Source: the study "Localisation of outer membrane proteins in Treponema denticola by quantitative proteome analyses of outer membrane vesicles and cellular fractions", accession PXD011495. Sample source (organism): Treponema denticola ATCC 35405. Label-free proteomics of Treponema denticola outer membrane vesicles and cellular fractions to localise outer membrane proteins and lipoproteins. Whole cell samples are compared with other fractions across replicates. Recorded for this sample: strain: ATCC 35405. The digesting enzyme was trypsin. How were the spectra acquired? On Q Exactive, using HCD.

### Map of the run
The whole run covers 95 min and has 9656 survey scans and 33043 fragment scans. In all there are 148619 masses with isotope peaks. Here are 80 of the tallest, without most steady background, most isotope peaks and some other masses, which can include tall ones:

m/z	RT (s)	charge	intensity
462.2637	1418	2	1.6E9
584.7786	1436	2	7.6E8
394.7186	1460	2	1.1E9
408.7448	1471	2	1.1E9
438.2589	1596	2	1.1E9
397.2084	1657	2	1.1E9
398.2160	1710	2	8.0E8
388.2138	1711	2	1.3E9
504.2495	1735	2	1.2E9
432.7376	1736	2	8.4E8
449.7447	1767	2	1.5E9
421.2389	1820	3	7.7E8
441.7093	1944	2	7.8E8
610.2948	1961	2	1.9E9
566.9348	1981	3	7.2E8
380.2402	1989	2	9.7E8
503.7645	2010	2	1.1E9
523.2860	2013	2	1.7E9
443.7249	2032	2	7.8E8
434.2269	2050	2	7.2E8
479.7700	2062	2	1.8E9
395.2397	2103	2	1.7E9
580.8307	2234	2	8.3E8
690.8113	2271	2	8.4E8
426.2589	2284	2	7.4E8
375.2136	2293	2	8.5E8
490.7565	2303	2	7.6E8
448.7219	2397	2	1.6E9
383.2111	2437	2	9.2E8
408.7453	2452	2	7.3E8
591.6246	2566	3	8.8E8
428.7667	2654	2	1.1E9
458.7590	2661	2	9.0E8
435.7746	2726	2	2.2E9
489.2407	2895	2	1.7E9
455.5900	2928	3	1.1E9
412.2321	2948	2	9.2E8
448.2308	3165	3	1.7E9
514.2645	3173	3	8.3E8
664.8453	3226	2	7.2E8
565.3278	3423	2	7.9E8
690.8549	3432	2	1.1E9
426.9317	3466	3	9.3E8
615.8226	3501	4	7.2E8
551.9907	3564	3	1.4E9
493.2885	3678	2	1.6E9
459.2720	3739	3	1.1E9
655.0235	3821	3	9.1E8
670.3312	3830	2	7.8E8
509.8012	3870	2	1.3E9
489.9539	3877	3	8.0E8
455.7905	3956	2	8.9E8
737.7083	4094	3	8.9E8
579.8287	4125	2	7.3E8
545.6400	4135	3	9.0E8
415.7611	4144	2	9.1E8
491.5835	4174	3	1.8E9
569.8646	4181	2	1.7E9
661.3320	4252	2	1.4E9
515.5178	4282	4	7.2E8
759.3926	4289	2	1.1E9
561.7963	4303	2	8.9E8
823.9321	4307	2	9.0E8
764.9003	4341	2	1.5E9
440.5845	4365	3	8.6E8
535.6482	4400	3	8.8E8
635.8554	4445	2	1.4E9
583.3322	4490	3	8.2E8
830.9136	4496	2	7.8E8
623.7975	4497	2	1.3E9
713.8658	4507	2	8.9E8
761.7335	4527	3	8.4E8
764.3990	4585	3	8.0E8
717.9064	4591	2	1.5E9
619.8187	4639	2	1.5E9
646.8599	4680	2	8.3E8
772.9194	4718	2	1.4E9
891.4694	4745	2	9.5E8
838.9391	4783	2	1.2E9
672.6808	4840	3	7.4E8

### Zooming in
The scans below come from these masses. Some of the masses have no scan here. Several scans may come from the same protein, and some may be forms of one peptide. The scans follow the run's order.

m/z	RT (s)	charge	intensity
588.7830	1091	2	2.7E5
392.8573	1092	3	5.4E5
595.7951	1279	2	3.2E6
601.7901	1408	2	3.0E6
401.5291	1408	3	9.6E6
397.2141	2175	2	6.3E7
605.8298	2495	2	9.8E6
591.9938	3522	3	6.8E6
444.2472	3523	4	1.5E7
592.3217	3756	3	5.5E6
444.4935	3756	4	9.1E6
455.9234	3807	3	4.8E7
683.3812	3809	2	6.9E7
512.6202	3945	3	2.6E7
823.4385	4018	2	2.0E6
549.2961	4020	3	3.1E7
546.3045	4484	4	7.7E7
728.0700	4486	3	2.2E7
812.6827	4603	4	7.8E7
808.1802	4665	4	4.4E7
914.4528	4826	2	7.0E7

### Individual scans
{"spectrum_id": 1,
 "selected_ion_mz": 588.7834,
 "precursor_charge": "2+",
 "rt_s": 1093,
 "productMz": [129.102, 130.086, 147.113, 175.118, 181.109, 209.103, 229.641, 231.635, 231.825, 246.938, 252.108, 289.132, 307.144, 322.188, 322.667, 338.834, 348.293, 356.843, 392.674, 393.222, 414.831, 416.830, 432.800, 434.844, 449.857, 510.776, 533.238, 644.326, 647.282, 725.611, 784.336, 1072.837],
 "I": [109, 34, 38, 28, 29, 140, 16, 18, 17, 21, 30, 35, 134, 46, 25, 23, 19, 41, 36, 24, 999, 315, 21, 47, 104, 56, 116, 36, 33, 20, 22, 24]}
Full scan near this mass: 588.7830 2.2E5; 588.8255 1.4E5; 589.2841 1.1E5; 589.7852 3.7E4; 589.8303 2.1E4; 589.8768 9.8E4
Fragment ions: 147.113 y1 | 307.144 y2 | 533.238 y4 | 647.282 y5 | 784.336 y6 | 392.674 y6++ | 322.188 b3 | 393.222 b4 | 644.326 b6 | 322.667 b6++ | 129.102 y1-H2O | 130.086 y1-NH3 | 289.132 y2-H2O
Leading candidate: IAHAHNPEC[Carbamidomethyl]K - 0.99

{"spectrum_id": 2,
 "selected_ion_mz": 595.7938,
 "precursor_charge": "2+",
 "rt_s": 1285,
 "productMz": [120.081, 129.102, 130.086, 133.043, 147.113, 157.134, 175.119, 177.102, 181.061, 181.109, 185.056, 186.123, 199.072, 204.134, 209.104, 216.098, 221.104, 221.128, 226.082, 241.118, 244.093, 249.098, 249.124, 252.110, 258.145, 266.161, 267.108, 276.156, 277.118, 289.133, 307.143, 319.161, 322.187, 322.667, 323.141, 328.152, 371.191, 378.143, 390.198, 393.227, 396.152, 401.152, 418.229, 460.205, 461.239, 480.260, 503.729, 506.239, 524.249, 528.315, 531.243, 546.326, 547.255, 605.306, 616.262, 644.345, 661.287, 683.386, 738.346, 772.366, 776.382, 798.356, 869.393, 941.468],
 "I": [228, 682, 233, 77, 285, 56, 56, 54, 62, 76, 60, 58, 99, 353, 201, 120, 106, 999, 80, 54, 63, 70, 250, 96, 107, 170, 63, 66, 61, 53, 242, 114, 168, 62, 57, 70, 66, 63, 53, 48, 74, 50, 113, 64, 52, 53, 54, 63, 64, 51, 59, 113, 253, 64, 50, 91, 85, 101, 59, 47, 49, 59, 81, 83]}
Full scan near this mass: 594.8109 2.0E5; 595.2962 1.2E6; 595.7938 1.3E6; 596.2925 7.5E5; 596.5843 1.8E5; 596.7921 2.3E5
Relative to scan 1, this peptide measures about 14.02 Da heavier. Shared peaks include scan 1's b3, b4, b6++, y1 and y2. Moved by the same mass: that scan's y4 to 547.255, y6 to 798.356.
Fragment ions: 147.113 y1 | 307.143 y2 | 547.255 y4 | 798.356 y6 | 869.393 y7 | 503.729 y8++ | 322.187 b3 | 393.227 b4 | 322.667 b6++ | 371.191 b7++ | 129.102 y1-H2O | 130.086 y1-NH3 | 289.133 y2-H2O | 157.134 a2 | 401.152 int PE[Methyl]C[Carbamidomethyl] | 460.205 int HAHN | 133.043 C(cam) immonium
Leading candidate: IAHAHNPE[Methyl]C[Carbamidomethyl]K - 0.90

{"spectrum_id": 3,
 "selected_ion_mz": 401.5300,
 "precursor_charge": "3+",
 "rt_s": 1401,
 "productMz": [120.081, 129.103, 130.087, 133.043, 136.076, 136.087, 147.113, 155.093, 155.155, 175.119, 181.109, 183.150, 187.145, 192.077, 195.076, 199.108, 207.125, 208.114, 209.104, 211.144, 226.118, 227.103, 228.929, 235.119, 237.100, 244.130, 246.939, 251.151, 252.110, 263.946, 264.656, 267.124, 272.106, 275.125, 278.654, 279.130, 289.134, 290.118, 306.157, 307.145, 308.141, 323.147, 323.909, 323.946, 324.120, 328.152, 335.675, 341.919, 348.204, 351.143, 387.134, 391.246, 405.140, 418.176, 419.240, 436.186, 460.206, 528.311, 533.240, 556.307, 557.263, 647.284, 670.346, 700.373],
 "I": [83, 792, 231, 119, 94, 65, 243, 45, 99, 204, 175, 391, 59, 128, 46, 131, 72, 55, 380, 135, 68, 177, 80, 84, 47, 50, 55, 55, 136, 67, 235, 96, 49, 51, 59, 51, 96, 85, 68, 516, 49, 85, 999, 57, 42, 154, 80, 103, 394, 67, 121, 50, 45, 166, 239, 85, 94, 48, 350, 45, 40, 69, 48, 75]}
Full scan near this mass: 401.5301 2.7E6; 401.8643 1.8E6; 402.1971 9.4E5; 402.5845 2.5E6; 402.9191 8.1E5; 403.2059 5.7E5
Compared with scan 1, the neutral mass is about 26.02 Da heavier. Recurring here: that scan's y1, y2, y4 and y5. Shifted by that mass, divided by the ion's charge: that scan's b3 to 348.204, b4 to 419.240, b6 to 670.346, b6++ to 335.675.
Fragment ions: 147.113 y1 | 307.145 y2 | 436.186 y3 | 533.240 y4 | 267.124 y4++ | 647.284 y5 | 211.144 b2 | 348.204 b3 | 419.240 b4 | 278.654 b5++ | 670.346 b6 | 335.675 b6++ | 129.103 y1-H2O | 130.087 y1-NH3 | 289.134 y2-H2O | 290.118 y2-NH3 | 418.176 y3-H2O | 183.150 a2 | 391.246 a4 | 323.147 int AHN | 387.134 int PEC[Carbamidomethyl] | 460.206 int HAHN | 133.043 C(cam) immonium
Leading candidate: [Delta:H(2)C(2)]-IAHAHNPEC[Carbamidomethyl]K - 0.90

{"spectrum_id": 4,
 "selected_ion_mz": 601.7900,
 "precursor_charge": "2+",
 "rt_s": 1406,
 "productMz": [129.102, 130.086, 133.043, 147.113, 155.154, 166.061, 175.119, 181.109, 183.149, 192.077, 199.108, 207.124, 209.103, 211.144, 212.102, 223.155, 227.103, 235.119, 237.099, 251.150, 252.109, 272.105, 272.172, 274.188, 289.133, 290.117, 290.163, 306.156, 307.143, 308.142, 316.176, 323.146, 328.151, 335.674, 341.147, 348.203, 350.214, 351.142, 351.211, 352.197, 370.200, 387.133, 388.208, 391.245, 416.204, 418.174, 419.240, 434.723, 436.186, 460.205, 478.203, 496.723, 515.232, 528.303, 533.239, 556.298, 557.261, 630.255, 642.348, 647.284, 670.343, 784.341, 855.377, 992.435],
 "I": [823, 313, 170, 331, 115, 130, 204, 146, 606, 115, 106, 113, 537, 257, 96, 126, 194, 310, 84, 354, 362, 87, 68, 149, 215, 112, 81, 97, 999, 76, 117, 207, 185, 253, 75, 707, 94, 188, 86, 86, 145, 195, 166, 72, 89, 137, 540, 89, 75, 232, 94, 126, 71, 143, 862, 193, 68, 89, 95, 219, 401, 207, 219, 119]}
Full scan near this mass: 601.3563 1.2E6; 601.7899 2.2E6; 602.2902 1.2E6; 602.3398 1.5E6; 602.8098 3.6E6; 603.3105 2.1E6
The same neutral mass as scan 3, in a different charge state and at about the same time. Shared peaks include that scan's b4, b6, b6++, y1, y2, y3, y4 and y5.
Fragment ions: 147.113 y1 | 307.143 y2 | 436.186 y3 | 533.239 y4 | 647.284 y5 | 784.341 y6 | 855.377 y7 | 992.435 y8 | 496.723 y8++ | 211.144 b2 | 348.203 b3 | 419.240 b4 | 556.298 b5 | 670.343 b6 | 335.674 b6++ | 129.102 y1-H2O | 130.086 y1-NH3 | 289.133 y2-H2O | 290.117 y2-NH3 | 418.174 y3-H2O | 515.232 y4-H2O | 630.255 y5-NH3 | 183.149 a2 | 391.245 a4 | 528.303 a5 | 642.348 a6 | 181.109 int AH-CO | 199.108 int PE-CO | 209.103 int AH | 212.102 int NP | 227.103 int PE | 252.109 int HN | 323.146 int AHN | 341.147 int NPE | 387.133 int PEC[Carbamidomethyl] | 460.205 int HAHN | 478.203 int HNPE | 133.043 C(cam) immonium
Leading candidate: [Delta:H(2)C(2)]-IAHAHNPEC[Carbamidomethyl]K - 0.90

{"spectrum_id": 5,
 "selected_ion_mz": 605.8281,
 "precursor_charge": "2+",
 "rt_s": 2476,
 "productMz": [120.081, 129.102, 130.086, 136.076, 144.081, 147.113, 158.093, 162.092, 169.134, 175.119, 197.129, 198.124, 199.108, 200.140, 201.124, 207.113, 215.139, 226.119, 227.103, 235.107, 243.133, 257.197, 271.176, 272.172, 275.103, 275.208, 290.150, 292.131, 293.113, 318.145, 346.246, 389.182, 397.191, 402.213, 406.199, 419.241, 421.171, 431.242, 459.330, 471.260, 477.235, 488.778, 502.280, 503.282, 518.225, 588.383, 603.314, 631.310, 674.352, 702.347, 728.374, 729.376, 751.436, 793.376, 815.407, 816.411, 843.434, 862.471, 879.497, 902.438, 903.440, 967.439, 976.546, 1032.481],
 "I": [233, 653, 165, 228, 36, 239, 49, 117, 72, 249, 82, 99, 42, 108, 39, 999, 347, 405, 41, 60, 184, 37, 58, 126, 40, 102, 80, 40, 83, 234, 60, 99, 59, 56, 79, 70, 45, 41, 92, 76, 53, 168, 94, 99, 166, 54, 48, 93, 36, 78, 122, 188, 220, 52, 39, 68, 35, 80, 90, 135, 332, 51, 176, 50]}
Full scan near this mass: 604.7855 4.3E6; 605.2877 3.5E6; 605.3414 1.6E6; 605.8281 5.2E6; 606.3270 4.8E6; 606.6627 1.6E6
Fragment ions: 147.113 y1 | 275.208 y2 | 346.246 y3 | 459.330 y4 | 751.436 y6 | 879.497 y7 | 976.546 y8 | 488.778 y8++ | 235.107 b2 | 129.102 y1-H2O | 130.086 y1-NH3 | 257.197 y2-H2O | 862.471 y7-NH3 | 431.242 y7-H2O++ | 207.113 a2 | 389.182 int PQY | 406.199 int YEL | 421.171 int QYE | 477.235 int YELA | 518.225 int PQYE | 631.310 int PQYEL | 702.347 int PQYELA | 120.081 F immonium | 136.076 Y immonium
Leading candidate: SFPQYELAKK - 0.99

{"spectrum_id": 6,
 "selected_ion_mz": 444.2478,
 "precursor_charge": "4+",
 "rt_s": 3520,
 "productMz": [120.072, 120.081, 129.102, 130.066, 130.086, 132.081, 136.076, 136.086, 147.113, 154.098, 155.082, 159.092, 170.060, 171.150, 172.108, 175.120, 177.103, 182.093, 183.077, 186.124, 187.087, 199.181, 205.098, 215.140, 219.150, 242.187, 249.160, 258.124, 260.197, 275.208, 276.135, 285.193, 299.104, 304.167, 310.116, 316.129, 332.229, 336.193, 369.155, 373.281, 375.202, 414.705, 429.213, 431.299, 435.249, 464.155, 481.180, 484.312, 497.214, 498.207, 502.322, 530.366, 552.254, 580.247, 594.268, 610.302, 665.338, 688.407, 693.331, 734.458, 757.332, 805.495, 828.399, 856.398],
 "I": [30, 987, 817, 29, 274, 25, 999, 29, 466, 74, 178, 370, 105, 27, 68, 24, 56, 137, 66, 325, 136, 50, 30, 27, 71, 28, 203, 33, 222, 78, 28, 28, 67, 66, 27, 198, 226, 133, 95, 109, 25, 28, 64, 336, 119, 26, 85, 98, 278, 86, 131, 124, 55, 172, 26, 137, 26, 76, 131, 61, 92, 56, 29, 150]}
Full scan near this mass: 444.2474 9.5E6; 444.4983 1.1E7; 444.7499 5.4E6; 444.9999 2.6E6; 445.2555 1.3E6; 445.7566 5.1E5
Fragment ions: 147.113 y1 | 275.208 y2 | 332.229 y3 | 431.299 y4 | 530.366 y5 | 734.458 y7 | 805.495 y8 | 757.332 b7 | 856.398 b8 | 129.102 y1-H2O | 130.086 y1-NH3 | 249.160 a2 | 828.399 a8 | 177.103 int GF-CO | 186.124 int GK | 205.098 int GF | 276.135 int AGF | 285.193 int VGK | 304.167 int GFV | 310.116 int HGD | 375.202 int AGFV | 120.081 F immonium | 136.076 Y immonium
Leading candidate: YLNGHGDVIAGFVVGKK - 0.99

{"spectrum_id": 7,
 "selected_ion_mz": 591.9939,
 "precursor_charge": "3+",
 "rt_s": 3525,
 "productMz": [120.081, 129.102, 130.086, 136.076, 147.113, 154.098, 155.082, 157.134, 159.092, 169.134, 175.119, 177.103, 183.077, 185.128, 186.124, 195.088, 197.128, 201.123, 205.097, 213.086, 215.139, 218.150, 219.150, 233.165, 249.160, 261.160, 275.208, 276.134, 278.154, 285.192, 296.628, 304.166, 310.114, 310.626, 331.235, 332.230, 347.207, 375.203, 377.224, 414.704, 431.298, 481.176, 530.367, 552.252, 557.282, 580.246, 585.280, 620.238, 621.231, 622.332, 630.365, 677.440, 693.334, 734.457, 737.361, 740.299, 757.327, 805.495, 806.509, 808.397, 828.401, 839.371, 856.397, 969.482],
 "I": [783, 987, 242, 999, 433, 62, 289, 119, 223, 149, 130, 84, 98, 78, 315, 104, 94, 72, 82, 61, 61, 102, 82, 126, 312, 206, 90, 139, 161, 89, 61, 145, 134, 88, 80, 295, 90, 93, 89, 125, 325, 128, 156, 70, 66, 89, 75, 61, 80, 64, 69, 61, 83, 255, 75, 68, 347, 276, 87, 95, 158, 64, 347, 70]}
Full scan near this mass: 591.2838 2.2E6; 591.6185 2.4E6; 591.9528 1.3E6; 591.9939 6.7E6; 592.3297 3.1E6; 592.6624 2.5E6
Same neutral mass as scan 6, at another charge and at about the same time. Shared peaks include that scan's b8, y1, y2, y3, y4, y5, y7 and y8.
Fragment ions: 147.113 y1 | 275.208 y2 | 332.230 y3 | 431.298 y4 | 530.367 y5 | 677.440 y6 | 734.457 y7 | 805.495 y8 | 585.280 b5 | 757.327 b7 | 856.397 b8 | 969.482 b9 | 129.102 y1-H2O | 130.086 y1-NH3 | 740.299 b7-NH3 | 839.371 b8-NH3 | 249.160 a2 | 557.282 a5 | 828.401 a8 | 157.134 int IA-CO | 177.103 int GF-CO | 185.128 int IA | 186.124 int GK | 195.088 int GH | 205.097 int GF | 276.134 int AGF | 285.192 int VGK | 304.166 int GFV | 310.114 int HGD | 375.203 int AGFV | 120.081 F immonium | 136.076 Y immonium
Leading candidate: YLNGHGDVIAGFVVGKK - 0.99

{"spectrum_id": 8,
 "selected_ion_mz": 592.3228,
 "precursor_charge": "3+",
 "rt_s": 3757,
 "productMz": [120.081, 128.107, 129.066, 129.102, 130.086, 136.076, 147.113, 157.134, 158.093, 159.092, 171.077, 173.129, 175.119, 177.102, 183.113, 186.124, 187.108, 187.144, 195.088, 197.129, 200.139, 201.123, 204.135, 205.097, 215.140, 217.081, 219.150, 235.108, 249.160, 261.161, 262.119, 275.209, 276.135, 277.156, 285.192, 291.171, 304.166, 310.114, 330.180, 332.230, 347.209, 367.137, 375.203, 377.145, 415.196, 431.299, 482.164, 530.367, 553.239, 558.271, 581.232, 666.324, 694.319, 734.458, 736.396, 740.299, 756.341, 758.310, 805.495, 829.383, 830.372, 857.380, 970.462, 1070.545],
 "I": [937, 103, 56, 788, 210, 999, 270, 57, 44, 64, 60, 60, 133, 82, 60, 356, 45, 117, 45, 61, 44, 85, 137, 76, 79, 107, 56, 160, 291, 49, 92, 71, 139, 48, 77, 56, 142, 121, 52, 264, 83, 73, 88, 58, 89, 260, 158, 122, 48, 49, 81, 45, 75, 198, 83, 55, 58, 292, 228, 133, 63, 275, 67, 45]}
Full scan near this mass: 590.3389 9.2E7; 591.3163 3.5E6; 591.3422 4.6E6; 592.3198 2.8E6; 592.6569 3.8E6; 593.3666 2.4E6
Against scan 6, this peptide measures about 0.98 Da heavier. Recurring here: that scan's y1, y2, y3, y4, y5, y7 and y8. Shifted by that mass: scan 6's b7 to 758.310, b8 to 857.380.
Fragment ions: 147.113 y1 | 275.209 y2 | 332.230 y3 | 431.299 y4 | 530.367 y5 | 734.458 y7 | 805.495 y8 | 277.156 b2 | 758.310 b7 | 857.380 b8 | 970.462 b9 | 129.102 y1-H2O | 130.086 y1-NH3 | 740.299 b7-H2O | 249.160 a2 | 829.383 a8 | 129.066 int AG | 177.102 int GF-CO | 186.124 int GK | 195.088 int GH | 205.097 int GF | 276.135 int AGF | 285.192 int VGK | 304.166 int GFV | 310.114 int N[Deamidated]GH | 367.137 int N[Deamidated]GHG | 375.203 int AGFV | 120.081 F immonium | 136.076 Y immonium
Leading candidate: YLN[Deamidated]GHGDVIAGFVVGKK - 0.90

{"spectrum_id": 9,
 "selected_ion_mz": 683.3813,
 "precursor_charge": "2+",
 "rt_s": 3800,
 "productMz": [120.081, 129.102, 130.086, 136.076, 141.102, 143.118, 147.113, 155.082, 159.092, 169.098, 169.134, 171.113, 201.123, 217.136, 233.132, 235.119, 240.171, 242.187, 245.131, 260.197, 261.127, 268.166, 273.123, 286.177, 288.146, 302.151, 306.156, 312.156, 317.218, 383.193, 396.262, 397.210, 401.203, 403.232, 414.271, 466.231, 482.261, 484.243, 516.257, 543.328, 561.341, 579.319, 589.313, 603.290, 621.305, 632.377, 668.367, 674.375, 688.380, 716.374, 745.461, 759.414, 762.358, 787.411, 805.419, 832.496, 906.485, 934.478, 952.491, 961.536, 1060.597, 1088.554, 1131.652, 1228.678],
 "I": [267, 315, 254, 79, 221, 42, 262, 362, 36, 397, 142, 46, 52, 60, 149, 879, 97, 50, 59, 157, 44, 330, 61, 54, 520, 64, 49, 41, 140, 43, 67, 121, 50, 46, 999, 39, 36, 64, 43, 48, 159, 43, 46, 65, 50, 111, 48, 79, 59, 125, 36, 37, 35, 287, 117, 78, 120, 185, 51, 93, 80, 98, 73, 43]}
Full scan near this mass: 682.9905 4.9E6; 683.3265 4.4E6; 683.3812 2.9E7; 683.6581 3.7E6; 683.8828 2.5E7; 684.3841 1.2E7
Fragment ions: 147.113 y1 | 260.197 y2 | 317.218 y3 | 414.271 y4 | 561.341 y5 | 632.377 y6 | 745.461 y7 | 832.496 y8 | 961.536 y9 | 1060.597 y10 | 1131.652 y11 | 235.119 b2 | 306.156 b3 | 621.305 b6 | 805.419 b8 | 952.491 b9 | 129.102 y1-H2O | 130.086 y1-NH3 | 242.187 y2-H2O | 396.262 y4-H2O | 288.146 b3-H2O | 516.257 b5-H2O | 603.290 b6-H2O | 302.151 b6-H2O++ | 716.374 b7-H2O | 787.411 b8-H2O | 934.478 b9-H2O | 1088.554 b11-H2O | 674.375 p-H2O++ | 141.102 int PA-CO | 143.118 int AV-CO | 155.082 int PG | 169.098 int PA | 171.113 int AV | 201.123 int SI | 217.136 int FP-CO | 245.131 int FP | 268.166 int PAV | 397.210 int PAVE | 401.203 int ESIA | 484.243 int PAVES | 120.081 F immonium
Leading candidate: HPAVESIAFPGLK - 0.99

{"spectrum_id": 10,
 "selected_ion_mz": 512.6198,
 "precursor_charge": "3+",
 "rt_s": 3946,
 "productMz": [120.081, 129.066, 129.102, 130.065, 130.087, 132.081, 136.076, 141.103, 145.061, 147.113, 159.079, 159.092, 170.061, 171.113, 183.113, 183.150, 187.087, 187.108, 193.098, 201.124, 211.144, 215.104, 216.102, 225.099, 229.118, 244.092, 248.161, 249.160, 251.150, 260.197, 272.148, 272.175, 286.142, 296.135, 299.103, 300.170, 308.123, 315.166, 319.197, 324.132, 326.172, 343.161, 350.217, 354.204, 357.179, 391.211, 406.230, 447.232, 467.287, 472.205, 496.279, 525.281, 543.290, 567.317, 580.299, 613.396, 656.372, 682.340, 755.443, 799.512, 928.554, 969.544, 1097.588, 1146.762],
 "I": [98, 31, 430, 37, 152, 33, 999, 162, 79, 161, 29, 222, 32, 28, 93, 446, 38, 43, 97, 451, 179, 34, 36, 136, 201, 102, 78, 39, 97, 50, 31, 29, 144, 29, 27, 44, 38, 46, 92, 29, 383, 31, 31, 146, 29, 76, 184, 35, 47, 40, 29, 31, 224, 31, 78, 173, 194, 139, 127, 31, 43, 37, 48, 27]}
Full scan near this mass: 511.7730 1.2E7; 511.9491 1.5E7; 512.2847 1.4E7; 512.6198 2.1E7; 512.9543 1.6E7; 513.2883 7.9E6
Fragment ions: 147.113 y1 | 248.161 y2 | 319.197 y3 | 406.230 y4 | 543.290 y5 | 272.148 y5++ | 656.372 y6 | 755.443 y7 | 969.544 y9 | 1097.588 y11 | 211.144 b2 | 326.172 b3 | 496.279 b5 | 567.317 b6 | 682.340 b7 | 129.102 y1-H2O | 130.087 y1-NH3 | 525.281 y5-H2O | 183.150 a2 | 244.092 int GAD | 286.142 int DLG | 296.135 int HSA | 343.161 int GADV | 350.217 int VLH | 357.179 int DLGA
Leading candidate: PLDLGADVVLHSATK - 0.99

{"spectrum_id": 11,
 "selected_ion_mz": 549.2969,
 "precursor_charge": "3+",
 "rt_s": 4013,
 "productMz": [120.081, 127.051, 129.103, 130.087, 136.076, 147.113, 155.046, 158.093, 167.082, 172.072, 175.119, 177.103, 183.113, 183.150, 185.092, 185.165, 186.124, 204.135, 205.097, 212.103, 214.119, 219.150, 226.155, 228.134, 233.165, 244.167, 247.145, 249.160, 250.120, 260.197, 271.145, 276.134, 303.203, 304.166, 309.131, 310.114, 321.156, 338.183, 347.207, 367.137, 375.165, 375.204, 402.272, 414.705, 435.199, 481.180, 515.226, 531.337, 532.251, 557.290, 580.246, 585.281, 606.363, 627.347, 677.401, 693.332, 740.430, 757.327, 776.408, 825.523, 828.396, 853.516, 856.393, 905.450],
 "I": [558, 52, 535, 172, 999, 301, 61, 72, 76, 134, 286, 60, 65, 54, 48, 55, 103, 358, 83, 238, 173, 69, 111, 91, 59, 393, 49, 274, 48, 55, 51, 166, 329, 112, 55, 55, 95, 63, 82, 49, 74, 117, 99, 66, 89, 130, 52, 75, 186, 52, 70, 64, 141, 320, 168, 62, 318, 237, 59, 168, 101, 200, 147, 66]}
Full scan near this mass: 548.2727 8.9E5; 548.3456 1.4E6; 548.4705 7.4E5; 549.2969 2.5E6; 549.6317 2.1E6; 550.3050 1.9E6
Against scan 7, this peptide measures about 128.09 Da lighter. Shared peaks include that scan's b5, b7, b8 and y1. Moved by the same mass: that scan's y3 to 204.135 (y2 here), y4 to 303.203 (y3 here), y5 to 402.272 (y4 here), y7 to 606.363 (y6 here), y8 to 677.401 (y7 here).
Fragment ions: 147.113 y1 | 204.135 y2 | 303.203 y3 | 402.272 y4 | 606.363 y6 | 677.401 y7 | 585.281 b5 | 757.327 b7 | 856.393 b8 | 129.103 y1-H2O | 130.087 y1-NH3 | 186.124 y2-H2O | 249.160 a2 | 276.134 int AGF | 304.166 int GFV | 309.131 int NGH | 310.114 int HGD | 367.137 int GHGD | 375.204 int AGFV | 120.081 F immonium | 136.076 Y immonium
Leading candidate: YLNGHGDVIAGFVVGK - 0.99

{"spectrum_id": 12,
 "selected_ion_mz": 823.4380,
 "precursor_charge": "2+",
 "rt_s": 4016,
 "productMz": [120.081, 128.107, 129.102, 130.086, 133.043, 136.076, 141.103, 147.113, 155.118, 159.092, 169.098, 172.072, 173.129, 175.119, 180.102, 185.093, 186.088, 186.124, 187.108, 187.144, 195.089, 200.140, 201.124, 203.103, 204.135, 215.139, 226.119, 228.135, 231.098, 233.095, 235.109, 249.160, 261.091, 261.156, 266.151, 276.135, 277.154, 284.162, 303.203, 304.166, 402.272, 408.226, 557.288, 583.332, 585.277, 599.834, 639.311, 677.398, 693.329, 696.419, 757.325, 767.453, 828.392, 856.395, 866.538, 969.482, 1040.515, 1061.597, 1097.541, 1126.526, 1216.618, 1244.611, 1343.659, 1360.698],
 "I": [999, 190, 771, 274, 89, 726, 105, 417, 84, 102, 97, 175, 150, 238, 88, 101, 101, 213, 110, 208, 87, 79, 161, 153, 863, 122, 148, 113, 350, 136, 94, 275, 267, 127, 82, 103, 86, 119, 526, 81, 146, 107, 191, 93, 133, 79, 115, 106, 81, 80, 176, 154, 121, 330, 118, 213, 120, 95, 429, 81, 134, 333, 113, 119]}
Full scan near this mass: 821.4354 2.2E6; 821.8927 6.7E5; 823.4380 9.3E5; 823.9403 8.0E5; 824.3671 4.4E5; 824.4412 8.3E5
Same neutral mass as scan 11, at another charge and at about the same time. The peaks in common include that scan's b5, b7, b8, y1, y2, y3, y4 and y7.
Fragment ions: 147.113 y1 | 204.135 y2 | 303.203 y3 | 402.272 y4 | 677.398 y7 | 1061.597 y11 | 599.834 y12++ | 277.154 b2 | 585.277 b5 | 757.325 b7 | 856.395 b8 | 969.482 b9 | 1040.515 b10 | 1097.541 b11 | 1244.611 b12 | 129.102 y1-H2O | 130.086 y1-NH3 | 186.124 y2-H2O | 187.108 y2-NH3 | 249.160 a2 | 1216.618 a12 | 172.072 int NG | 195.089 int GH | 200.140 int LN-CO | 228.135 int LN | 276.135 int AGF | 304.166 int GFV | 120.081 F immonium | 136.076 Y immonium
Leading candidate: YLNGHGDVIAGFVVGK - 0.99

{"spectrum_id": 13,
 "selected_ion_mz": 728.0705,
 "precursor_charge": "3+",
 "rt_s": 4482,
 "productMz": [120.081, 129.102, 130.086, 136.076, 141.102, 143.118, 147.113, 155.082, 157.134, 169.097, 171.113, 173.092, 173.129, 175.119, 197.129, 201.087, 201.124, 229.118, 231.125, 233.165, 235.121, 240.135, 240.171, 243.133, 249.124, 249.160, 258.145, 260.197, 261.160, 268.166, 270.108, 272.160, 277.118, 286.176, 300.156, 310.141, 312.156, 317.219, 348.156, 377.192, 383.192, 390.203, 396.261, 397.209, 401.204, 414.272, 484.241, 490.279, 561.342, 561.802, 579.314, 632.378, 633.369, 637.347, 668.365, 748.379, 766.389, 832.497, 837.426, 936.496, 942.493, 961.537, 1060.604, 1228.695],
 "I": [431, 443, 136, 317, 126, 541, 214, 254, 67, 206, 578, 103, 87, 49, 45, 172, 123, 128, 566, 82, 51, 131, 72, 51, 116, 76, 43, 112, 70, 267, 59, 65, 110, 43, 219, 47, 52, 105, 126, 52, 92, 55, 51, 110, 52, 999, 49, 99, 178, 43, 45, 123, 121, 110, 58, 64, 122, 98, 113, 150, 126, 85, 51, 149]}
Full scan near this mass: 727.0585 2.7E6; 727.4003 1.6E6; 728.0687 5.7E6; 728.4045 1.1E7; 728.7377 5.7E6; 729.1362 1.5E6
Relative to scan 9, this peptide measures about 816.44 Da heavier. Recurring here: scan 9's y2, y3, y4, y5, y6, y8, y9 and y10.
Fragment ions: 147.113 y1 | 260.197 y2 | 317.219 y3 | 414.272 y4 | 561.342 y5 | 632.378 y6 | 832.497 y8 | 961.537 y9 | 1060.604 y10 | 1228.695 y12 | 171.113 b2 | 300.156 b3 | 561.802 b10++ | 129.102 y1-H2O | 130.086 y1-NH3 | 396.261 y4-H2O | 936.496 b8-H2O | 143.118 a2 | 272.160 a3 | 141.102 int PA-CO | 155.082 int PG | 169.097 int PA | 173.092 int AE-CO | 173.129 int SI-CO | 201.087 int AE | 201.124 int SI | 229.118 int VE | 233.165 int FL-CO | 235.121 int HP | 240.135 int EK-H2O | 243.133 int LE | 249.124 int EF-CO | 258.145 int EK | 261.160 int FL | 268.166 int PAV | 277.118 int EF | 348.156 int AEF | 390.203 int EFL | 397.209 int PAVE | 401.204 int ESIA | 484.241 int PAVES | 120.081 F immonium
Leading candidate: VAEFLEKHPAVESIAFPGLK - 0.99

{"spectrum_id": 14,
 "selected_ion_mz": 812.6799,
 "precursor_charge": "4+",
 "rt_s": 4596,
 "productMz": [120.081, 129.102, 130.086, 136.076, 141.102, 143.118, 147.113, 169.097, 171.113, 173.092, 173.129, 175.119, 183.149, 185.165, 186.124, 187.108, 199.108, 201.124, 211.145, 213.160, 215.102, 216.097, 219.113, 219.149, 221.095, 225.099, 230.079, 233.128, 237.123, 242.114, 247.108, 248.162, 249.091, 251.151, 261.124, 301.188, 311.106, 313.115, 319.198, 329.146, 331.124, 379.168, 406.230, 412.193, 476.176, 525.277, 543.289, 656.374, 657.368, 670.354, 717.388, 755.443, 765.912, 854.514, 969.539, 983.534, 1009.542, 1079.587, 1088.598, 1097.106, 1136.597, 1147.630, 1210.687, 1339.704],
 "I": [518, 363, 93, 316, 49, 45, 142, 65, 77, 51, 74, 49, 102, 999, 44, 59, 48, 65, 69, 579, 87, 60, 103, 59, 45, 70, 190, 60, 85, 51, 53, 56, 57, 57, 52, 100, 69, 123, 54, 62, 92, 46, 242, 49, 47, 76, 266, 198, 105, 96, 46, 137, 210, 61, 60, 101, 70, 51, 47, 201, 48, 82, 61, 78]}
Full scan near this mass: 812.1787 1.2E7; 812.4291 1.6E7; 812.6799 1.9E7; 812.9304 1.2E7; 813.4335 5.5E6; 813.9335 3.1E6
Fragment ions: 147.113 y1 | 248.162 y2 | 319.198 y3 | 406.230 y4 | 543.289 y5 | 656.374 y6 | 755.443 y7 | 854.514 y8 | 969.539 y9 | 1210.687 y12 | 1097.106 y20++ | 1147.630 y21++ | 213.160 b2 | 129.102 y1-H2O | 130.086 y1-NH3 | 301.188 y3-H2O | 525.277 y5-H2O | 1079.587 y11-H2O | 1088.598 y20-NH3++ | 185.165 a2 | 143.118 int LG-CO | 171.113 int LG | 173.092 int AT | 183.149 int PL-CO | 187.108 int VD-CO | 199.108 int TP | 211.145 int PL | 215.102 int VD | 216.097 int NT | 221.095 int M[Oxidation]T-CO | 225.099 int HS | 230.079 int DN | 233.128 int PY-CO | 249.091 int M[Oxidation]T | 251.151 int LH | 261.124 int PY | 311.106 int YM[Oxidation] | 313.115 int DNT-H2O | 329.146 int VDN | 331.124 int DNT | 136.076 Y immonium
Leading candidate: VIVDNTYM[Oxidation]TPYLQRPLDLGADVVLHSATK as its M+2 isotope - 0.85

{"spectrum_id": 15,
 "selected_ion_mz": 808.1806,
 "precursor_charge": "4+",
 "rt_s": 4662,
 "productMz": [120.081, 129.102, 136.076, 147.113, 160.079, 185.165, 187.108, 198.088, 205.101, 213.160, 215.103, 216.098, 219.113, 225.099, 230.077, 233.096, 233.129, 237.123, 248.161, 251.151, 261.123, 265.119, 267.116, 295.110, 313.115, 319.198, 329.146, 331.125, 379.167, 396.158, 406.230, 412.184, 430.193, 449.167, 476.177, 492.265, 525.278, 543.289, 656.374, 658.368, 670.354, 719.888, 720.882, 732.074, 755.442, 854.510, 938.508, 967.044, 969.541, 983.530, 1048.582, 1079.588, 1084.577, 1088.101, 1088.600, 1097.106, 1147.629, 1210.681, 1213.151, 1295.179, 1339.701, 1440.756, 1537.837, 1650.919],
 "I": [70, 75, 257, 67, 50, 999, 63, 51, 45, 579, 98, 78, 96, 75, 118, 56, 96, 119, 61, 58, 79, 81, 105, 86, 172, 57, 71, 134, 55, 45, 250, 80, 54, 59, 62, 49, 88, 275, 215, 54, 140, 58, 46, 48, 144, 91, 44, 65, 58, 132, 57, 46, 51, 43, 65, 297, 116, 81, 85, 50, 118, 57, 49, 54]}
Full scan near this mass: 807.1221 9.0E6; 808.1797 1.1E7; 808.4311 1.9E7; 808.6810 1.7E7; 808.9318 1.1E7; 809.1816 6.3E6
Against scan 10, the neutral mass is about 1693.86 Da heavier. Recurring here: that scan's y1, y2, y3, y4, y5, y6, y7 and y9.
Fragment ions: 147.113 y1 | 248.161 y2 | 319.198 y3 | 406.230 y4 | 543.289 y5 | 656.374 y6 | 755.442 y7 | 854.510 y8 | 969.541 y9 | 1210.681 y12 | 967.044 y18++ | 1048.582 y19++ | 1097.106 y20++ | 1147.629 y21++ | 1213.151 y22++ | 213.160 b2 | 129.102 y1-H2O | 525.278 y5-H2O | 1079.588 y11-H2O | 1088.101 y20-H2O++ | 1088.600 y20-NH3++ | 185.165 a2 | 187.108 int VD-CO | 198.088 int NT-H2O | 205.101 int MT-CO | 215.103 int VD | 216.098 int NT | 225.099 int HS | 230.077 int DN | 233.096 int MT | 233.129 int PY-CO | 237.123 int TY-CO | 251.151 int LH | 261.123 int PY | 265.119 int TY | 267.116 int YM-CO | 295.110 int YM | 313.115 int DNT-H2O | 329.146 int VDN | 331.125 int DNT | 396.158 int TYM | 430.193 int VDNT | 658.368 int PYLQR | 136.076 Y immonium
Leading candidate: VIVDNTYMTPYLQRPLDLGADVVLHSATK - 0.99

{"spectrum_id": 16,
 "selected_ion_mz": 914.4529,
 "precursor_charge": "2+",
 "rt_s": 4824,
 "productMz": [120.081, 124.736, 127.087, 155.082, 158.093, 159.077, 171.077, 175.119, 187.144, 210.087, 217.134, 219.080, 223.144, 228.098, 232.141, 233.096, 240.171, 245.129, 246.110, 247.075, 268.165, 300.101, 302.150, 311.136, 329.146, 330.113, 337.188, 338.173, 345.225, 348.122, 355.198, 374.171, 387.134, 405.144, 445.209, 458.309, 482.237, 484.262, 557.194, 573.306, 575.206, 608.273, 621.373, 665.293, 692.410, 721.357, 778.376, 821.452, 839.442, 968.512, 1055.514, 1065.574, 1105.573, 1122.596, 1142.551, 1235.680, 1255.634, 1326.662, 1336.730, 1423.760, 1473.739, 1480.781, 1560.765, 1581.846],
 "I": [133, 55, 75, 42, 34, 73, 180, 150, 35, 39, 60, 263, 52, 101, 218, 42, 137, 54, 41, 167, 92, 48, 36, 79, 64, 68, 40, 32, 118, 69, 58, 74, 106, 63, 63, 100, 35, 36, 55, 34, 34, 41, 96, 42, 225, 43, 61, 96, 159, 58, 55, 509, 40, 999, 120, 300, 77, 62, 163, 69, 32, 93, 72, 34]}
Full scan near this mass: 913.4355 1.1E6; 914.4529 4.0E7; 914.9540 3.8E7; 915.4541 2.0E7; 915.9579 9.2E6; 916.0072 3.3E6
Fragment ions: 175.119 y1 | 232.141 y2 | 345.225 y3 | 458.309 y4 | 621.373 y5 | 692.410 y6 | 821.452 y7 | 968.512 y8 | 1065.574 y9 | 1122.596 y10 | 1235.680 y11 | 1336.730 y12 | 1423.760 y13 | 1480.781 y14 | 247.075 b2 | 348.122 b3 | 405.144 b4 | 158.093 y1-NH3 | 1105.573 y10-NH3 | 330.113 b3-H2O | 387.134 b4-H2O | 219.080 a2 | 127.087 int GP-CO | 155.082 int GP | 159.077 int TG | 217.134 int PF-CO | 228.098 int TGS-H2O | 233.096 int MT | 245.129 int PF | 246.110 int TGS | 268.165 int LGP | 302.150 int GPF | 374.171 int PFE | 445.209 int PFEA | 608.273 int PFEAY | 721.357 int PFEAYL | 120.081 F immonium
Leading candidate: DMTGSTLGPFEAYLIGR - 0.99

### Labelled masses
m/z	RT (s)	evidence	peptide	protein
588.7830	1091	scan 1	IAHAHNPEC[Carbamidomethyl]K	megL
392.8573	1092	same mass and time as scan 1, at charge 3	IAHAHNPEC[Carbamidomethyl]K	megL
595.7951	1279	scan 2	IAHAHNPE[Methyl]C[Carbamidomethyl]K	megL
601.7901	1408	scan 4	[Delta:H(2)C(2)]-IAHAHNPEC[Carbamidomethyl]K	megL
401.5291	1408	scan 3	[Delta:H(2)C(2)]-IAHAHNPEC[Carbamidomethyl]K	megL
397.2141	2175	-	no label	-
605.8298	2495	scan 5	SFPQYELAKK	megL
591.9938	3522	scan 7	YLNGHGDVIAGFVVGKK	megL
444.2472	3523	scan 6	YLNGHGDVIAGFVVGKK	megL
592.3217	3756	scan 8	YLN[Deamidated]GHGDVIAGFVVGKK	megL
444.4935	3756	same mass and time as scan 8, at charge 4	YLN[Deamidated]GHGDVIAGFVVGKK	megL
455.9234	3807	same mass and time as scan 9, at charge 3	HPAVESIAFPGLK	megL
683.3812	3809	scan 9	HPAVESIAFPGLK	megL
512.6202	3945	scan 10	PLDLGADVVLHSATK	megL
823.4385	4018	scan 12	YLNGHGDVIAGFVVGK	megL
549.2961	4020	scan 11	YLNGHGDVIAGFVVGK	megL
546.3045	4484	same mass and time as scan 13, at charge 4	VAEFLEKHPAVESIAFPGLK	megL
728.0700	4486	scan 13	VAEFLEKHPAVESIAFPGLK	megL
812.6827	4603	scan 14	VIVDNTYM[Oxidation]TPYLQRPLDLGADVVLHSATK as its M+2 isotope	megL
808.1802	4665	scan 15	VIVDNTYMTPYLQRPLDLGADVVLHSATK	megL
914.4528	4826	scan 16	DMTGSTLGPFEAYLIGR	megL

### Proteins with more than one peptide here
- Scans 1, 2, 3, 4, 5, 6, 7, 8, 9, 10, 11, 12, 13, 14, 15 and 16: 9 peptides of L-methionine gamma-lyase (megL, Q73KL7). These scans cover residues 175-230, 243-259 and 278-307 of its 401 residues.